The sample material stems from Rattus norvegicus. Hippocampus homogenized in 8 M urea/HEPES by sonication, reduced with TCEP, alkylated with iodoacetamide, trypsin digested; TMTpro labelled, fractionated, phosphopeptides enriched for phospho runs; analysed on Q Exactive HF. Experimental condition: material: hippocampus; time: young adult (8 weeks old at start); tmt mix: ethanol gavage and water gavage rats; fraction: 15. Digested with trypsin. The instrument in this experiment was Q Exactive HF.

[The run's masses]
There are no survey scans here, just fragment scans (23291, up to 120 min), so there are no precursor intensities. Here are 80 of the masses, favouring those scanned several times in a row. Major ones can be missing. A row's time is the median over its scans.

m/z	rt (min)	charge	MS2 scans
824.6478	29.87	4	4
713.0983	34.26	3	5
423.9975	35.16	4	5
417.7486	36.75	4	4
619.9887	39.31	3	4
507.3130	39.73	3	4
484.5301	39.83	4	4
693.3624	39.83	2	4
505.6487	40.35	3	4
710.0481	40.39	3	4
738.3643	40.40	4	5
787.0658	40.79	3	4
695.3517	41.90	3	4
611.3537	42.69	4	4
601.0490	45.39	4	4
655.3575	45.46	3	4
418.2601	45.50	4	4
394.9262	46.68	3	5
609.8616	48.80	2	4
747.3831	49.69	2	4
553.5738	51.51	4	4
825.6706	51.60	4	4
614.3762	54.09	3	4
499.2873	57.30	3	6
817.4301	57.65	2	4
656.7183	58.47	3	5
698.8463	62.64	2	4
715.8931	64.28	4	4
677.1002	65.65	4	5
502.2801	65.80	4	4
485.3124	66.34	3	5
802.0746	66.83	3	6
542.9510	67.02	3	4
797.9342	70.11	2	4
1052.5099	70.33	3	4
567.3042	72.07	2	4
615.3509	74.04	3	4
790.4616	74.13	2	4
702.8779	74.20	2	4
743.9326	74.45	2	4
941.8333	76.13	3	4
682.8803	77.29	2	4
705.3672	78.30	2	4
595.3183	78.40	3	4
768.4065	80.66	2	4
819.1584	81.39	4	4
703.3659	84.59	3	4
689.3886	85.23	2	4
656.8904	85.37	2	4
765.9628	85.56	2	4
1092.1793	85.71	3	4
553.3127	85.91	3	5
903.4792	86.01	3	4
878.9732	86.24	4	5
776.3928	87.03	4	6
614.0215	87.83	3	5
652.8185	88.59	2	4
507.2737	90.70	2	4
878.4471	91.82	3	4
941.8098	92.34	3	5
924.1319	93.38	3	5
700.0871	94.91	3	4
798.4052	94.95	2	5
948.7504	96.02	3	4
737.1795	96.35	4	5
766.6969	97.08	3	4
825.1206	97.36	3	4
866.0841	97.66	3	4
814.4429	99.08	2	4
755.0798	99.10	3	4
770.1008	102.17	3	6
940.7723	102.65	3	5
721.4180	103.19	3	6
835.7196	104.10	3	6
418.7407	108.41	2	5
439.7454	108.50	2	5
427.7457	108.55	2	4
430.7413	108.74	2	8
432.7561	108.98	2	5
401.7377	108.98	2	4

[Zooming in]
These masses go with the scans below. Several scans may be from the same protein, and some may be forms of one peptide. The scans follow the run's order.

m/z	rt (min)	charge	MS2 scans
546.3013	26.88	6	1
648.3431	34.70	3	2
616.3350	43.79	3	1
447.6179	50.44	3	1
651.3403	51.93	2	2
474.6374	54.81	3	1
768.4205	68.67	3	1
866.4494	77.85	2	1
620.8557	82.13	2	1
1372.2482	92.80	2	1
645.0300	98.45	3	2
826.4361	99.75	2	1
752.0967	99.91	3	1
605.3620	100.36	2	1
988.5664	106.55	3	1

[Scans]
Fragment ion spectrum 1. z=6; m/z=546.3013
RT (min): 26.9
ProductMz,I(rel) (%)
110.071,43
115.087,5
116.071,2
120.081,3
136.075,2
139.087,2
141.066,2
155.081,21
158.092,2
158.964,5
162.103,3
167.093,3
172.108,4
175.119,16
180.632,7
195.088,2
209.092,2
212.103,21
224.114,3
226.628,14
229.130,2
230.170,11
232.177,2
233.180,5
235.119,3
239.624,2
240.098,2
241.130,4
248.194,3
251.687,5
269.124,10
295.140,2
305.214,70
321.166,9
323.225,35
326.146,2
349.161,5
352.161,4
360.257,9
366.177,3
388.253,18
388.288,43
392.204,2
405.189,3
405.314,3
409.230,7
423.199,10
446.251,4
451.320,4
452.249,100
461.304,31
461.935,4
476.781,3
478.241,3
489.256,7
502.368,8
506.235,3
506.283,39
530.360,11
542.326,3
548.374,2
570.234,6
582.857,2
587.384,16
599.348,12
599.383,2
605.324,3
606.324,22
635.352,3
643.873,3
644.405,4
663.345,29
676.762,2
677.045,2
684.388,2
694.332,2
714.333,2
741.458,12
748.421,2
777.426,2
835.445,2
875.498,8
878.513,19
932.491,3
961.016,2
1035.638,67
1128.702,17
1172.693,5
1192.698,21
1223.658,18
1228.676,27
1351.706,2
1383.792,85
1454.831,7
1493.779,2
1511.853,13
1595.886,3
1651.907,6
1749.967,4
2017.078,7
Identified fragments: 452.249 = b1; 1383.792 = y10; 305.214 = cleaved tag; 1035.638 = y6; 110.071 = imm. H; 506.283 = y4; 663.345 = b4; 606.324 = b3; 1192.698 = b6; 155.081 = int PG; 212.103 = int PGG; 878.513 = int PGGHPK[TMTpro]; 1128.702 = b6-CH4SO; 175.119 = y1; 587.384 = int GPK[TMTpro]; 1511.853 = y12; 599.348 = b4-CH4SO; 741.458 = int PGGPK[TMTpro]; 530.360 = int PK[TMTpro]; 269.124 = int PGGG; 423.199 = int PGGGPG; 502.368 = int PK[TMTpro]-CO; 2017.078 = y19-CH4SO; 489.256 = y4-NH3; 1454.831 = y11; 409.230 = y3; 1651.907 = y14-CH4SO; 349.161 = int PGGH; 1172.693 = y7; 461.935 = y10³⁺; 644.405 = int GGPK[TMTpro]; 366.177 = int PGGGP; 542.326 = b3-CH4SO; 167.093 = int GH-CO; 635.352 = a4; 643.873 = y9²⁺; 235.119 = int HP; 392.204 = y3-NH3; 158.092 = y1-NH3; 195.088 = int GH
Best candidate: [TMTpro]-M[Oxidation]PGGPK[TMTpro]PGGGPGM[Oxidation]GAPGGHPK[TMTpro]PPHR (prob. 0.98)

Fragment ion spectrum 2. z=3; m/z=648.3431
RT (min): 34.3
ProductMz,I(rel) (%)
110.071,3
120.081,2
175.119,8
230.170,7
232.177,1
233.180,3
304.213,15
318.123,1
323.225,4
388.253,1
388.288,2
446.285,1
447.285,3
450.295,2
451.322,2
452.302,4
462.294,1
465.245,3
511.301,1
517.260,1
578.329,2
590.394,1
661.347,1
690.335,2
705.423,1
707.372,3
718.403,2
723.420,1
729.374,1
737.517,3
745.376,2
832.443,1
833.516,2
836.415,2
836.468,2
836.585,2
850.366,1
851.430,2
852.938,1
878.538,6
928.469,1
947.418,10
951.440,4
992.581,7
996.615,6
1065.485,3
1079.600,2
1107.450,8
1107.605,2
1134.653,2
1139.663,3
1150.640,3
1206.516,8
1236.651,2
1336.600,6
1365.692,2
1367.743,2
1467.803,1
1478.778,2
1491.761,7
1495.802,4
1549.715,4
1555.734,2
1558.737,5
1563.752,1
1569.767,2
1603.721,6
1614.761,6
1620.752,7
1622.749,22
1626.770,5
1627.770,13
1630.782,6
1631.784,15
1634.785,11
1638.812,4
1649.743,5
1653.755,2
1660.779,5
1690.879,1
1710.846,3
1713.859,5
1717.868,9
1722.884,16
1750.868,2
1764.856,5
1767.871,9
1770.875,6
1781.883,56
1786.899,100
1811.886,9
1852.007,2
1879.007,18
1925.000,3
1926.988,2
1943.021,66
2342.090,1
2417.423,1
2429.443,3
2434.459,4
Identified fragments: 1943.021 = precursor; 304.213 = y2²⁺; 175.119 = y1; 992.581 = y6; 1336.600 = b9; 878.538 = y5; 951.440 = b5; 1065.485 = b6; 465.245 = b1; 707.372 = b3; 1107.605 = y7; 1478.778 = y10; 578.329 = b2; 1236.651 = y8; 836.415 = b4; 1365.692 = y9; 705.423 = y3-NH3; 590.394 = y2-NH3
Best candidate: [TMTpro]-C[Carbamidomethyl]LEEN[Deamidated]NGVDK[TMTpro]R (prob. 0.45); else [TMTpro]-C[Carbamidomethyl]IEEN[Deamidated]NGVDK[TMTpro]R (prob. 0.45)

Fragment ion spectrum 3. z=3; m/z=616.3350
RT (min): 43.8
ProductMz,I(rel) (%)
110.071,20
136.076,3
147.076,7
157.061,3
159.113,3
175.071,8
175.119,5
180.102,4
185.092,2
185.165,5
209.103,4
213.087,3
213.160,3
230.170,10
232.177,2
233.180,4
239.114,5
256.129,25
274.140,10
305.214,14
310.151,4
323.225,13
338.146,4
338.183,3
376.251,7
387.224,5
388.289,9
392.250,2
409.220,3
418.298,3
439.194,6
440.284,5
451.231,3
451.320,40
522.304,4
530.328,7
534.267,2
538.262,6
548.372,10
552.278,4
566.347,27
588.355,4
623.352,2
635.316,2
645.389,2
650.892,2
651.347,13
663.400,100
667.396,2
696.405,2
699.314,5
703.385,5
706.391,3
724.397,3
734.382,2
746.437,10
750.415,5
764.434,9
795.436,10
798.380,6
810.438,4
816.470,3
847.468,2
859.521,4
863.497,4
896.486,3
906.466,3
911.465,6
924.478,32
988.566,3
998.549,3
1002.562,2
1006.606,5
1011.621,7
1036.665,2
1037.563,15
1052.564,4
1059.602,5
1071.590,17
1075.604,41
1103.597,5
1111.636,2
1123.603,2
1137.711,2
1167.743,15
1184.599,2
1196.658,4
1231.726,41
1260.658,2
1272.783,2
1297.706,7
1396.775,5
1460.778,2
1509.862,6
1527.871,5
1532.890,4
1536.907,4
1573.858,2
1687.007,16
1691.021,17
Identified fragments: 663.400 = y3; 451.320 = y1; 924.478 = b9; 566.347 = y2; 256.129 = b3-H2O; 110.071 = imm. H; 1037.563 = b10; 305.214 = cleaved tag; 746.437 = y4-CH4SO; 795.436 = b8; 274.140 = b3; 175.071 = b2; 147.076 = a2; 1297.706 = y9-CH4SO; 1509.862 = y11-CH4SO; 439.194 = int THAE; 1396.775 = y10-CH4SO; 387.224 = b4; 1059.602 = y7-CH4SO; 239.114 = int TH; 185.165 = int VL-CO; 1196.658 = y8-CH4SO; 310.151 = int THA; 1052.564 = y6; 859.521 = y5-CH4SO; 209.103 = int HA; 810.438 = y4; 338.146 = int HAE; 213.160 = int VL; 724.397 = b7; 213.087 = int PD; 988.566 = y6-CH4SO; 338.183 = int VTH; 706.391 = b7-H2O; 451.231 = int HAEL; 157.061 = b2-H2O; 896.486 = a9; 906.466 = b9-H2O; 409.220 = int VTHA; 1260.658 = y8; 185.092 = int PD-CO; 696.405 = a7; 645.389 = y3-H2O; 1123.603 = y7; 1184.599 = b11; 1460.778 = y10; 1573.858 = y11
Best candidate: SSVLVTHAELM[Oxidation]PDK[TMTpro] (prob. 0.99)

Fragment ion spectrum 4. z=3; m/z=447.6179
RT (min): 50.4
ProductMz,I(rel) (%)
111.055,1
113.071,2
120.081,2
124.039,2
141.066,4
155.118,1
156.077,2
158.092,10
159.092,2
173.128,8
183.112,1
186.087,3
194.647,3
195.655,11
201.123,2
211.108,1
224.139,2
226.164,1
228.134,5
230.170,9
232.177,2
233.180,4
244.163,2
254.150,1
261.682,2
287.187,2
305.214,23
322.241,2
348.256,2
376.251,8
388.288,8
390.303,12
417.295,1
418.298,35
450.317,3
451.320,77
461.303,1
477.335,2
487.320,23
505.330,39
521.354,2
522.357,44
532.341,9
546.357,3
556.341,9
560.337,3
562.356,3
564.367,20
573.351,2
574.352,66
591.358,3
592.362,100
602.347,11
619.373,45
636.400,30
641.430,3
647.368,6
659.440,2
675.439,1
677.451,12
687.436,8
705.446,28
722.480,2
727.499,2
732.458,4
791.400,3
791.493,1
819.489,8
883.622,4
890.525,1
Identified fragments: 592.362 = b3; 451.320 = y1; 574.352 = b3-H2O; 619.373 = y3-NH3; 522.357 = y2; 505.330 = b2; 418.298 = b1; 636.400 = y3; 705.446 = b4; 305.214 = cleaved tag; 487.320 = b2-H2O; 564.367 = a3; 677.451 = a4; 390.303 = a1; 158.092 = int NA-CO; 687.436 = b4-H2O; 173.128 = int SL-CO; 819.489 = b5; 228.134 = int LN; 732.458 = y4-NH3; 186.087 = int NA; 201.123 = int SL; 261.682 = y2²⁺; 477.335 = a2; 890.525 = b6; 183.112 = int SL-H2O; 791.493 = a5; 226.164 = y1²⁺
Best candidate: [TMTpro]-ISSLNAK[TMTpro] (prob. 0.99)

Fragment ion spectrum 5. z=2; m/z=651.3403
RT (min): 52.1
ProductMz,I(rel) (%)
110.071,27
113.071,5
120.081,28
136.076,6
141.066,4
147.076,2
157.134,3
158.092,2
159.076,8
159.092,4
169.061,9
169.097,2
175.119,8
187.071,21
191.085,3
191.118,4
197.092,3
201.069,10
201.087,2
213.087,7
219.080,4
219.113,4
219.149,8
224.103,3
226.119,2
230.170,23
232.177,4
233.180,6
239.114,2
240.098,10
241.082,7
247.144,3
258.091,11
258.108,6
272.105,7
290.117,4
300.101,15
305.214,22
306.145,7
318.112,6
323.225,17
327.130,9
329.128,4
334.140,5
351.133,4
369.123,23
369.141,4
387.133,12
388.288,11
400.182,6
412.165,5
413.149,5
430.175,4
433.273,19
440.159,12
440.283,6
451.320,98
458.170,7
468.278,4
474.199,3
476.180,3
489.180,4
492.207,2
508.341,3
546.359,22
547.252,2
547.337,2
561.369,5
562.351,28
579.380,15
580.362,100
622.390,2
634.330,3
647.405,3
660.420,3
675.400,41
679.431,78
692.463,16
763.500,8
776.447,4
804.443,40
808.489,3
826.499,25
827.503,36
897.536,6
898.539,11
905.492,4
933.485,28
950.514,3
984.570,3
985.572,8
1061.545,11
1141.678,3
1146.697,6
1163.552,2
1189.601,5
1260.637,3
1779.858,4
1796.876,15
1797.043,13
Identified fragments: 580.362 = y2; 451.320 = y1; 679.431 = y3; 120.081 = imm. F; 562.351 = y2-H2O; 826.499 = y4; 305.214 = cleaved tag; 187.071 = b2; 300.101 = b3-H2O; 387.133 = b4-H2O; 169.061 = b2-H2O; 159.076 = a2; 458.170 = b5-H2O; 306.145 = int SAF; 318.112 = b3; 897.536 = y5; 290.117 = a3; 476.180 = b5; 808.489 = y4-H2O; 984.570 = y6
Best candidate: EGMSAFVEK[TMTpro] (prob. 0.99)

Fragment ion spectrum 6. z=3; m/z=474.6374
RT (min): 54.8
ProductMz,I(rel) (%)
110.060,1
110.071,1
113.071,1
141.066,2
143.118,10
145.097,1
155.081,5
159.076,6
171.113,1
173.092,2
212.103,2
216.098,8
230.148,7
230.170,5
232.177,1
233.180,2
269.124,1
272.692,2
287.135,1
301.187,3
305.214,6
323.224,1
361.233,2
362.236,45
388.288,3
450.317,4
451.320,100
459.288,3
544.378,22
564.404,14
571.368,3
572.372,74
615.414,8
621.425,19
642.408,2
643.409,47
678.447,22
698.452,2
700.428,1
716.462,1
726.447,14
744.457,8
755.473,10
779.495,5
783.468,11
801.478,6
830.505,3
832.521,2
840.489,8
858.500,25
Identified fragments: 451.320 = y1; 572.372 = b3; 643.409 = b4; 362.236 = b1; 858.500 = b7; 544.378 = a3; 678.447 = y4; 621.425 = y3; 564.404 = y2; 726.447 = b5-H2O; 783.468 = b6-H2O; 143.118 = int GI-CO; 615.414 = a4; 216.098 = int TGG; 840.489 = b7-H2O; 744.457 = b5; 159.076 = int TG; 305.214 = cleaved tag; 801.478 = b6; 155.081 = int AT-H2O; 779.495 = y5; 459.288 = b2; 830.505 = a7; 141.066 = int TG-H2O; 832.521 = y6-H2O; 173.092 = int AT; 145.097 = int AT-CO; 716.462 = a5; 287.135 = int ATGG; 171.113 = int GI
Best candidate: [TMTpro]-GPLATGGIK[TMTpro] (prob. 0.99)

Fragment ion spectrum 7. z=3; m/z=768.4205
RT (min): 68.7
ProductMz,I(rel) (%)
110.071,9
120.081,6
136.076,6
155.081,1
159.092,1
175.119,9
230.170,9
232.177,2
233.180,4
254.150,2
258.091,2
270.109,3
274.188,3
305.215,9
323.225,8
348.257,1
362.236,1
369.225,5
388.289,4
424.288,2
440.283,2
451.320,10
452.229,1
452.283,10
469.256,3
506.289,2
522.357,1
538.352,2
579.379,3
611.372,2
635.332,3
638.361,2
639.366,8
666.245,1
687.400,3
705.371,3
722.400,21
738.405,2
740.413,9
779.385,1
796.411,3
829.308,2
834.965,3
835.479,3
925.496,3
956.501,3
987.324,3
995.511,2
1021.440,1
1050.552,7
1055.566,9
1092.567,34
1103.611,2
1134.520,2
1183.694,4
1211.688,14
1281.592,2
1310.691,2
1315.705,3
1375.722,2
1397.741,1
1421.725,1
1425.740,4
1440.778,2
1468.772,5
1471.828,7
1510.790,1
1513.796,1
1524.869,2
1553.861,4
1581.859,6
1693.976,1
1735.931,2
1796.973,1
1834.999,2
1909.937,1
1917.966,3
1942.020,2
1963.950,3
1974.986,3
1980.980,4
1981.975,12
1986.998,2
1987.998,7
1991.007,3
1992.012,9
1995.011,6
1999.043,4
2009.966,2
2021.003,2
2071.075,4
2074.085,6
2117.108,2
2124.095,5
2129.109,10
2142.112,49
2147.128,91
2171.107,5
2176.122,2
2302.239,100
Identified fragments: 1092.567 = y9; 722.400 = y6; 1211.688 = b7; 175.119 = y1; 305.215 = cleaved tag; 1581.859 = b10; 120.081 = imm. F; 1468.772 = b9; 1183.694 = a7; 1553.861 = a10; 835.479 = y7; 469.256 = y3; 705.371 = y6-NH3; 635.332 = b4; 834.965 = y12²⁺; 1735.931 = b12; 1834.999 = b13; 995.511 = y8; 506.289 = b3; 1942.020 = y15; 1440.778 = a9; 254.150 = int PGV; 1524.869 = y10; 362.236 = b1; 779.385 = b6; 452.229 = y3-NH3
Best candidate: [TMTpro]-GGSESGK[TMTpro]PC[Carbamidomethyl]IPGVFFR (prob. 0.99)
Apparently also in the isolation window: [TMTpro]-DGPLGETVLEC[Carbamidomethyl]YNC[Carbamidomethyl]GC[Carbamidomethyl]R/3 at m/z 768.68, with 666.245 = y5; 687.400 = b4; 829.308 = y6; 1315.705 = b10

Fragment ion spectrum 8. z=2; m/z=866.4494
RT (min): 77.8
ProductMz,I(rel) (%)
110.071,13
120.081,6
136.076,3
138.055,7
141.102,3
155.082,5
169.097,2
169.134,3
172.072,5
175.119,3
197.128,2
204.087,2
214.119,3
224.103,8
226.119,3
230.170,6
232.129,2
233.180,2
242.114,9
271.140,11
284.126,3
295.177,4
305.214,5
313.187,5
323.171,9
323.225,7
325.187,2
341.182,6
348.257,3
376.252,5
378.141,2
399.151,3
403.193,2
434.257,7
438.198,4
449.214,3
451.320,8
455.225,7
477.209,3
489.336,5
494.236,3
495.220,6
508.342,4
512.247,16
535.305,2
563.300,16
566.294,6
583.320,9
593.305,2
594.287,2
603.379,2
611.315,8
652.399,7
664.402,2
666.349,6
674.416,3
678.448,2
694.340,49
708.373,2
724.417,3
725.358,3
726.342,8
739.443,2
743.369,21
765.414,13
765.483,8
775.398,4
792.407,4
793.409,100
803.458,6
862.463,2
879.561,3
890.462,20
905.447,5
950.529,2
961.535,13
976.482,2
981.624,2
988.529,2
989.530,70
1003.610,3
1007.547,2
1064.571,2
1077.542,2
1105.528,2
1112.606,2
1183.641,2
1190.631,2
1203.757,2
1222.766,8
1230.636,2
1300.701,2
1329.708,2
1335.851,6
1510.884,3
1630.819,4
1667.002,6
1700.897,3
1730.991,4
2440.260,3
Identified fragments: 793.409 = b4; 989.530 = b6; 694.340 = b3; 743.369 = y8; 890.462 = b5; 512.247 = int PGSVNG; 563.300 = b2; 765.414 = a4; 961.535 = a6; 271.140 = y3-H2O; 242.114 = int PGS; 726.342 = y8-NH3; 224.103 = int PGS-H2O; 455.225 = int PGSVN; 434.257 = b1; 666.349 = a3; 341.182 = int VPGS; 305.214 = cleaved tag; 155.082 = int PG; 172.072 = int NG; 775.398 = b4-H2O; 169.134 = int VP-CO; 214.119 = y2-H2O; 725.358 = y8-H2O; 862.463 = a5; 403.193 = y4; 197.128 = int VP; 1230.636 = b9; 535.305 = a2; 1329.708 = b10; 232.129 = y2
Best candidate: [TMTpro]-EEMVPVPGSVNGVN (prob. 0.99)

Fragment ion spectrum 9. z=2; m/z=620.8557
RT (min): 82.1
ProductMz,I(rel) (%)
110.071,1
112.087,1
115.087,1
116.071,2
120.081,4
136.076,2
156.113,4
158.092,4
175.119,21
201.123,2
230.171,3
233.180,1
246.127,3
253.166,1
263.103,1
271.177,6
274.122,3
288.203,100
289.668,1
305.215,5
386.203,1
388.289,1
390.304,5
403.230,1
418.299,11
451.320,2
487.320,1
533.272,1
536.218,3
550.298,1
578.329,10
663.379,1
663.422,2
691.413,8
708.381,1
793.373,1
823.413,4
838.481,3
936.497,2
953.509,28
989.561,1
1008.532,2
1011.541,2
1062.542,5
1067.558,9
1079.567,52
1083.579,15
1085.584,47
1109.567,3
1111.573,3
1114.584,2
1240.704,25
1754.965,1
Identified fragments: 288.203 = y2; 953.509 = b5; 1240.704 = precursor; 175.119 = y1; 418.299 = b1; 578.329 = b2; 691.413 = b3; 271.177 = y2-NH3; 305.215 = cleaved tag; 390.304 = a1; 120.081 = imm. F; 158.092 = y1-NH3; 823.413 = y6; 536.218 = int C[Carbamidomethyl]IFD; 274.122 = int C[Carbamidomethyl]I; 838.481 = b4; 246.127 = int C[Carbamidomethyl]I-CO; 663.422 = a3; 533.272 = y4-NH3; 386.203 = y3-NH3; 403.230 = y3; 112.087 = imm. R-NH3; 550.298 = y4; 263.103 = int FD; 663.379 = y5
Best candidate: [TMTpro]-IC[Carbamidomethyl]IFDIR (prob. 0.99)

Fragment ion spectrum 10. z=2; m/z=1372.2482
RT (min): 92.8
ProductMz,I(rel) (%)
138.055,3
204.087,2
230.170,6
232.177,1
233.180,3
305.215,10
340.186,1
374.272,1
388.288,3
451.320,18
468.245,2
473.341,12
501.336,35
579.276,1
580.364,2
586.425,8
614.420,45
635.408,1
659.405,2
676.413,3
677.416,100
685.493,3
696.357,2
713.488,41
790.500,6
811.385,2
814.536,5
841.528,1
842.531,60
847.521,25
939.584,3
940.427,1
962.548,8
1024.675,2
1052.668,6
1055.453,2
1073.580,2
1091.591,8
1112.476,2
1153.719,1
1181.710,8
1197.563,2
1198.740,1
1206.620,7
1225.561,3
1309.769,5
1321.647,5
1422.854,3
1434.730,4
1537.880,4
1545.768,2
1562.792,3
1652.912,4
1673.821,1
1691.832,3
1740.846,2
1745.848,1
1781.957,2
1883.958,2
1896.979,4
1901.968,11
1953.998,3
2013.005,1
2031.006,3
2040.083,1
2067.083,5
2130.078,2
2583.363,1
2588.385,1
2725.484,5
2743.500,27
Identified fragments: 677.416 = y3; 842.531 = b5; 614.420 = b3; 713.488 = b4; 501.336 = b2; 2743.500 = precursor; 847.521 = y5; 451.320 = y1; 473.341 = a2; 1901.968 = y14; 305.215 = cleaved tag; 1091.591 = y7; 1181.710 = b8; 586.425 = a3; 962.548 = y6; 1206.620 = y8; 1052.668 = b7; 790.500 = y4; 1321.647 = y9; 1309.769 = b9; 814.536 = a5; 2067.083 = b16; 1896.979 = b14; 1537.880 = b11; 1434.730 = y10; 1652.912 = b12; 685.493 = a4; 939.584 = b6; 1953.998 = b15; 2031.006 = y15; 1422.854 = b10; 1562.792 = y11; 1691.832 = y12; 659.405 = y3-H2O; 1883.958 = y14-H2O; 1545.768 = y11-NH3; 696.357 = int PLEQLD; 580.364 = y2; 1073.580 = y7-H2O; 468.245 = int PLEQ; 2130.078 = y16; 1024.675 = a7; 1781.957 = b13; 2013.005 = y15-H2O; 340.186 = int EPL; 374.272 = a1; 1153.719 = a8; 1673.821 = y12-H2O
Best candidate: [TMTpro]-PVIVEPLEQLDDEDGLPEK[TMTpro] (prob. 0.99)

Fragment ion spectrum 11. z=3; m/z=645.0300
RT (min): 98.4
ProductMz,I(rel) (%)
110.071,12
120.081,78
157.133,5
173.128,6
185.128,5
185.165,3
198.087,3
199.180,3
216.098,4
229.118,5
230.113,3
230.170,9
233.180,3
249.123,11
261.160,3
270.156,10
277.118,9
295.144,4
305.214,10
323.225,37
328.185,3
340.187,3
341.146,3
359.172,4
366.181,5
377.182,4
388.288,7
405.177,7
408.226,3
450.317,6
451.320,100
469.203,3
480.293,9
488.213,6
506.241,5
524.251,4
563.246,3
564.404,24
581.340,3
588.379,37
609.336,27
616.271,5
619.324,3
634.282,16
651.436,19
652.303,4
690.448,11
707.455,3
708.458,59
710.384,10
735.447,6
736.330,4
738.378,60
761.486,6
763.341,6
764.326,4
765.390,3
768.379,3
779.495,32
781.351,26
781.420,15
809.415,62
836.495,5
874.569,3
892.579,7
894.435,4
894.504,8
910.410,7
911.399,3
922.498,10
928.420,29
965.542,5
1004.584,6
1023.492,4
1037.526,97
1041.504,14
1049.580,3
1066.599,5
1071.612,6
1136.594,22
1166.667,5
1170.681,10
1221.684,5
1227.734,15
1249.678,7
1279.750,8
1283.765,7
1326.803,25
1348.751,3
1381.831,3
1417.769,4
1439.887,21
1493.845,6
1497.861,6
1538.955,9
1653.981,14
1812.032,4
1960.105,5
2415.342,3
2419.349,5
Identified fragments: 451.320 = y1; 120.081 = imm. F; 708.458 = y4; 779.495 = y5; 928.420 = b8; 781.351 = b7; 564.404 = y2; 651.436 = y3; 634.282 = b6; 1041.504 = b9; 249.123 = a2; 690.448 = y4-H2O; 305.214 = cleaved tag; 277.118 = b2; 892.579 = y6; 910.410 = b8-H2O; 405.177 = b3; 763.341 = b7-H2O; 761.486 = y5-H2O; 157.133 = int LA-CO; 185.128 = int LA; 616.271 = b6-H2O; 366.181 = int AFF; 1023.492 = b9-H2O; 764.326 = b7-NH3; 295.144 = int FF; 377.182 = a3; 216.098 = int QS; 408.226 = int FFL; 911.399 = b8-NH3; 198.087 = int QS-H2O; 874.569 = y6-H2O; 563.246 = b5; 230.113 = int SAA; 261.160 = int FL
Best candidate: FEQSAAFFLLAGSLK[TMTpro] (prob. 0.99)

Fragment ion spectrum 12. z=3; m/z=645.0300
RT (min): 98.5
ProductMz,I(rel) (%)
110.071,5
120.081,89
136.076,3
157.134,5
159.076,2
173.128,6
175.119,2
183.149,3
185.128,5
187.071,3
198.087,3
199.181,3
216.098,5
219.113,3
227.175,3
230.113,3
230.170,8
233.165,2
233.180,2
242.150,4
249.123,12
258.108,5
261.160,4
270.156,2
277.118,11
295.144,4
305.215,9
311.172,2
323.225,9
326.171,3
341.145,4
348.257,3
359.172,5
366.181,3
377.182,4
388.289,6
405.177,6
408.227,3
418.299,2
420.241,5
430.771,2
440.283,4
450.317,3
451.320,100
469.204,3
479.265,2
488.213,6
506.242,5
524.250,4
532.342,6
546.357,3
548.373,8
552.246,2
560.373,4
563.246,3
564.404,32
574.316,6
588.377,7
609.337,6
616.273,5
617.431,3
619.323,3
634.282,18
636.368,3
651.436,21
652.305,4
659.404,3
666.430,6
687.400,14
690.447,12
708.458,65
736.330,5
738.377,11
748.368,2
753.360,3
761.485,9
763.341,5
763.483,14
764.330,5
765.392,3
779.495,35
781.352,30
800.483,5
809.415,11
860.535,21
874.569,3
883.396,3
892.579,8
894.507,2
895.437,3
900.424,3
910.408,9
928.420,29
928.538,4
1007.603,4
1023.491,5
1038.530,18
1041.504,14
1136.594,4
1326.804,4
Same precursor as scan 11 and at about the same time. Recurring here: that scan's b8, b9, y1, y2, y3, y4, y5 and y6.
Identified fragments: 451.320 = y1; 120.081 = imm. F; 708.458 = y4; 779.495 = y5; 564.404 = y2; 781.352 = b7; 928.420 = b8; 651.436 = y3; 634.282 = b6; 1041.504 = b9; 690.447 = y4-H2O; 249.123 = a2; 277.118 = b2; 761.485 = y5-H2O; 910.408 = b8-H2O; 305.215 = cleaved tag; 892.579 = y6; 405.177 = b3; 616.273 = b6-H2O; 258.108 = int EQ; 1023.491 = b9-H2O; 763.341 = b7-H2O; 216.098 = int QS; 157.134 = int LA-CO; 764.330 = b7-NH3; 185.128 = int LA; 377.182 = a3; 295.144 = int FF; 261.160 = int FL; 242.150 = int LAG; 366.181 = int AFF; 874.569 = y6-H2O; 563.246 = b5; 753.360 = a7; 198.087 = int QS-H2O; 408.227 = int FFL; 900.424 = a8; 230.113 = int SAA; 199.181 = int LL-CO; 227.175 = int LL; 219.113 = int AF; 479.265 = int AFFL; 159.076 = int SA; 233.165 = int FL-CO
Best candidate: FEQSAAFFLLAGSLK[TMTpro] (prob. 0.99)

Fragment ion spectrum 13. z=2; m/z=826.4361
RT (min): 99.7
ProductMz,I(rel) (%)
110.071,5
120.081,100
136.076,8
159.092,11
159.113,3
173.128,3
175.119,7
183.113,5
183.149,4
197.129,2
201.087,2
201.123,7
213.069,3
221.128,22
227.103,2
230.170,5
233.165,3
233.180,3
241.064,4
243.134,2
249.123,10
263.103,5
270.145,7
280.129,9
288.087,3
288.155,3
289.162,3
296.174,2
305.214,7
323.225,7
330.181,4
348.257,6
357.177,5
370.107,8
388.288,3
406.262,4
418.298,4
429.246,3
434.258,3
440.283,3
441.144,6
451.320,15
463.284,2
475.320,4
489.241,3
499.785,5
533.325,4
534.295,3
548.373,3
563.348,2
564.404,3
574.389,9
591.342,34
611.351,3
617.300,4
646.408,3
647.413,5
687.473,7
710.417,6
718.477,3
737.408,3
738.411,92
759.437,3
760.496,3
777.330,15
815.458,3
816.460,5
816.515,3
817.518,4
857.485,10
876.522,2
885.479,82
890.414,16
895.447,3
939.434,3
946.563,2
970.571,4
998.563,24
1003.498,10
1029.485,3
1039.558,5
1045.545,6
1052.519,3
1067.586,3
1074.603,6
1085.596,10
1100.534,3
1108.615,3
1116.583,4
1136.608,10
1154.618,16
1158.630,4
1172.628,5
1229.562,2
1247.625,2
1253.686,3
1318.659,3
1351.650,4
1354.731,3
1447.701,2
Identified fragments: 120.081 = imm. F; 738.411 = b4; 885.479 = b5; 591.342 = b3; 998.563 = b6; 221.128 = int TF-CO; 1154.618 = b8-H2O; 249.123 = int TF; 1085.596 = b7; 857.485 = a5; 280.129 = y2; 201.123 = int LS; 305.214 = cleaved tag; 270.145 = int LSS-H2O; 710.417 = a4; 1172.628 = b8; 183.113 = int LS-H2O; 263.103 = y2-NH3; 406.262 = b1; 970.571 = a6; 1067.586 = b7-H2O; 1354.731 = b10-H2O; 1253.686 = b9-H2O; 173.128 = int LS-CO; 288.155 = int LSS; 463.284 = b2; 563.348 = a3
Best candidate: [TMTpro]-TGQFFLSSVTFN (prob. 0.99)

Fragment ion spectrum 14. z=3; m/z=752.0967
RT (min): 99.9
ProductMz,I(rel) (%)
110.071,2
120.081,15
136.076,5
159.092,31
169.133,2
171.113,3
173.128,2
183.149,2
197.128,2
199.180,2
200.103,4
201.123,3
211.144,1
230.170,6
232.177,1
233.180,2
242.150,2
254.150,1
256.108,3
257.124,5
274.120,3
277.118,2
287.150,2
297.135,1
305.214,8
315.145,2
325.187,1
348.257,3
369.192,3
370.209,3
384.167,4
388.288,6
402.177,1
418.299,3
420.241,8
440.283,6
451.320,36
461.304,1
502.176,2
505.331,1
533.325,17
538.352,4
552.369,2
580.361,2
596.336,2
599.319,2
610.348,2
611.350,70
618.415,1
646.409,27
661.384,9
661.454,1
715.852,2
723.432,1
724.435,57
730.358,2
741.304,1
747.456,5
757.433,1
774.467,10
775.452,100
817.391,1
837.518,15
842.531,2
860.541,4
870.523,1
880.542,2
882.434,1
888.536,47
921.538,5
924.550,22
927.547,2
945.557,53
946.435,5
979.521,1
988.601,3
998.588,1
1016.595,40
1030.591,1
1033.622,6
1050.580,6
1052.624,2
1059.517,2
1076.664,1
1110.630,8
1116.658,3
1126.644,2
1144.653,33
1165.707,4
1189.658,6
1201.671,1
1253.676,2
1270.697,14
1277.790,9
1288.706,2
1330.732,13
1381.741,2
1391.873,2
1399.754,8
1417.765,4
Identified fragments: 775.452 = b4; 611.350 = y2; 724.435 = y3; 945.557 = b6; 888.536 = b5; 1016.595 = b7; 451.320 = y1; 1144.653 = b8; 159.092 = imm. W; 646.409 = b3; 924.550 = y5; 533.325 = b2; 837.518 = y4; 1330.732 = b9; 420.241 = b1; 1399.754 = b10-H2O; 1110.630 = y6; 305.214 = cleaved tag; 747.456 = a4; 257.124 = int GAQ; 860.541 = a5; 384.167 = int QWS-H2O; 200.103 = int AQ; 1417.765 = b10; 1116.658 = a8; 370.209 = int IGAQ; 988.601 = a7; 171.113 = int IG; 274.120 = int WS; 256.108 = int WS-H2O; 201.123 = int SI; 927.547 = b6-H2O; 173.128 = int SI-CO; 242.150 = int IGA; 315.145 = int QW; 1126.644 = b8-H2O; 287.150 = int QW-CO; 998.588 = b7-H2O; 505.331 = a2; 618.415 = a3; 870.523 = b5-H2O; 402.177 = int QWS
Best candidate: [TMTpro]-DILEIGAQWSILC[Carbamidomethyl]K[TMTpro] (prob. 0.99)

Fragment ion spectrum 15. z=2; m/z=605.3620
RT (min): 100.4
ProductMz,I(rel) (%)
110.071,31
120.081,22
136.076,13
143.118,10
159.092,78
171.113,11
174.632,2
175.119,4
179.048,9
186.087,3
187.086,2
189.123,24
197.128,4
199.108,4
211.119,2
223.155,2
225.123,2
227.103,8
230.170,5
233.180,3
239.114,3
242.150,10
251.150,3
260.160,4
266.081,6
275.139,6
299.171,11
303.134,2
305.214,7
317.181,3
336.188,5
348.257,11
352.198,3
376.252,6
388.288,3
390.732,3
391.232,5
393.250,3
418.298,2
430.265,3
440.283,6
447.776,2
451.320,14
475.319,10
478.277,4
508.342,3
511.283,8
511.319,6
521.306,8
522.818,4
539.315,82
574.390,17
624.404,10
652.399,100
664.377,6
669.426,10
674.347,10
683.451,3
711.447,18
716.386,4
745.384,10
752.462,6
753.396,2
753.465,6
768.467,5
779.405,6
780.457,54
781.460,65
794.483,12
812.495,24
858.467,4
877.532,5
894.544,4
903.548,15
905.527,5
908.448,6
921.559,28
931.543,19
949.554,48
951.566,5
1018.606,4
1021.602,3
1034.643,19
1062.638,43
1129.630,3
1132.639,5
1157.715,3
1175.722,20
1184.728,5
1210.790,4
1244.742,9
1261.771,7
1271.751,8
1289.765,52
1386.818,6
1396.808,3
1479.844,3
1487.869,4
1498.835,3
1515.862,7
Identified fragments: no assignments
Best candidate: unassigned

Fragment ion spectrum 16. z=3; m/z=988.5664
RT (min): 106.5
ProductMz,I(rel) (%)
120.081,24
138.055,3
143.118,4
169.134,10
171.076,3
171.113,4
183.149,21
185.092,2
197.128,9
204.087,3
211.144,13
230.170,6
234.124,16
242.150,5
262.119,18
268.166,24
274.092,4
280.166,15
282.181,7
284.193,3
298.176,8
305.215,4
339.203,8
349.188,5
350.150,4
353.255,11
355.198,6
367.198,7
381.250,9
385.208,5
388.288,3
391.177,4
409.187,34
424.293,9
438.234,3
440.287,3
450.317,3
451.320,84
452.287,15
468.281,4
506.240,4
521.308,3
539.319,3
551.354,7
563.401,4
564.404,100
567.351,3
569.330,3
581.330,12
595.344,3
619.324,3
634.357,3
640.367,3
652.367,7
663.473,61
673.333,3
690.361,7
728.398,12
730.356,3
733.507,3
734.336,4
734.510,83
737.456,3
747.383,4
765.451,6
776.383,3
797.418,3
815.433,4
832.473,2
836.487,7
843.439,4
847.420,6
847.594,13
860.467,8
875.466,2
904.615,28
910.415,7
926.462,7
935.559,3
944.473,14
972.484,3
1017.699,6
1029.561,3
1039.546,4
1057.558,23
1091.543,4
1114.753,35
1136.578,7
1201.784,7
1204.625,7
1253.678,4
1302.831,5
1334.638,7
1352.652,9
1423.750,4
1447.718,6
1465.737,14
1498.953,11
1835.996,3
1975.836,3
Identified fragments: 564.404 = y2; 451.320 = y1; 734.510 = y4; 663.473 = y3; 1114.753 = y8; 409.187 = b3; 904.615 = y6; 268.166 = int PLG; 120.081 = imm. F; 183.149 = int PI-CO; 262.119 = b2; 234.124 = a2; 280.166 = int PVT-H2O; 452.287 = int PIAGL; 1465.737 = b13; 847.594 = y5; 211.144 = int PI; 581.330 = int PIAGLE; 1498.953 = y12; 169.134 = int PV-CO; 1352.652 = b12; 381.250 = int PLGI; 197.128 = int PV; 298.176 = int PVT; 339.203 = int PIAG; 860.467 = b8; 282.181 = int PIA; 551.354 = int PLGIAV; 690.361 = b6; 1334.638 = b12-H2O; 1136.578 = b10; 1201.784 = y9; 355.198 = int SPLG; 1017.699 = y7; 1447.718 = b13-H2O; 242.150 = int IAG; 1302.831 = y10; 385.208 = int PVTS; 747.383 = b7; 305.215 = cleaved tag; 506.240 = b4; 143.118 = int GL-CO; 391.177 = b3-H2O; 843.439 = b8-NH3; 171.113 = int GL; 972.484 = b9-NH3; 619.324 = b5; 673.333 = b6-NH3; 730.356 = b7-NH3; 595.344 = int PVTSPL; 185.092 = int SP; 832.473 = a8
Best candidate: NFFPIAGLEFSELPVTSPLGIAVIK[TMTpro] (prob. 0.99)

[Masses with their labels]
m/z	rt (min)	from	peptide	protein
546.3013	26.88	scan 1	[TMTpro]-M[Oxidation]PGGPK[TMTpro]PGGGPGM[Oxidation]GAPGGHPK[TMTpro]PPHR	Sfpq
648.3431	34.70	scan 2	[TMTpro]-C[Carbamidomethyl]LEEN[Deamidated]NGVDK[TMTpro]R (I or L uncertain)	Slc1a3
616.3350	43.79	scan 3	SSVLVTHAELM[Oxidation]PDK[TMTpro]	Dmxl2
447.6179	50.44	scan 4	[TMTpro]-ISSLNAK[TMTpro]	Dmxl2
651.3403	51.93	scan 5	EGMSAFVEK[TMTpro]	Echs1
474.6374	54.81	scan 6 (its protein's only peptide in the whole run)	[TMTpro]-GPLATGGIK[TMTpro]	a variant or close relative of Coiled-coil domain-containing protein 72 (A0A8I5ZV41) (rests on one peptide)
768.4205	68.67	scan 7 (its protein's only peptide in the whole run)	[TMTpro]-GGSESGK[TMTpro]PC[Carbamidomethyl]IPGVFFR	Mettl17 (rests on one peptide)
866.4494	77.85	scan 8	[TMTpro]-EEMVPVPGSVNGVN	Slc1a3
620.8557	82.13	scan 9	[TMTpro]-IC[Carbamidomethyl]IFDIR	Dmxl2
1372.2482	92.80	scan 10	[TMTpro]-PVIVEPLEQLDDEDGLPEK[TMTpro]	Sfpq
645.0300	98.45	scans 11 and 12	FEQSAAFFLLAGSLK[TMTpro]	Dmxl2
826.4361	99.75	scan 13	[TMTpro]-TGQFFLSSVTFN	Dmxl2
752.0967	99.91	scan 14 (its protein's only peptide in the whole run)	[TMTpro]-DILEIGAQWSILC[Carbamidomethyl]K[TMTpro]	Psmd8 (rests on one peptide)
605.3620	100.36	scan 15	unlabelled	-
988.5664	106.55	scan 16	NFFPIAGLEFSELPVTSPLGIAVIK[TMTpro]	Dmxl2

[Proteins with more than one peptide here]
- Scans 1 and 10: 2 peptides of Splicing factor proline and glutamine rich (Sfpq, A0ABZ3NND6). These scans cover residues 225-249 and 457-475 of its 720 residues.
- Scans 2 and 8: 2 peptides of Excitatory amino acid transporter 1 (Slc1a3, P24942). These scans cover residues 229-242 and 375-385 of its 543 residues.
- Scans 3, 4, 9, 11, 12, 13 and 16: 6 peptides of Dmx-like 2 (Dmxl2, A0A8I5ZMW1). These scans cover residues 104-115, 325-338, 1722-1736, 1915-1921, 2523-2547 and 2923-2929 of its 3035 residues.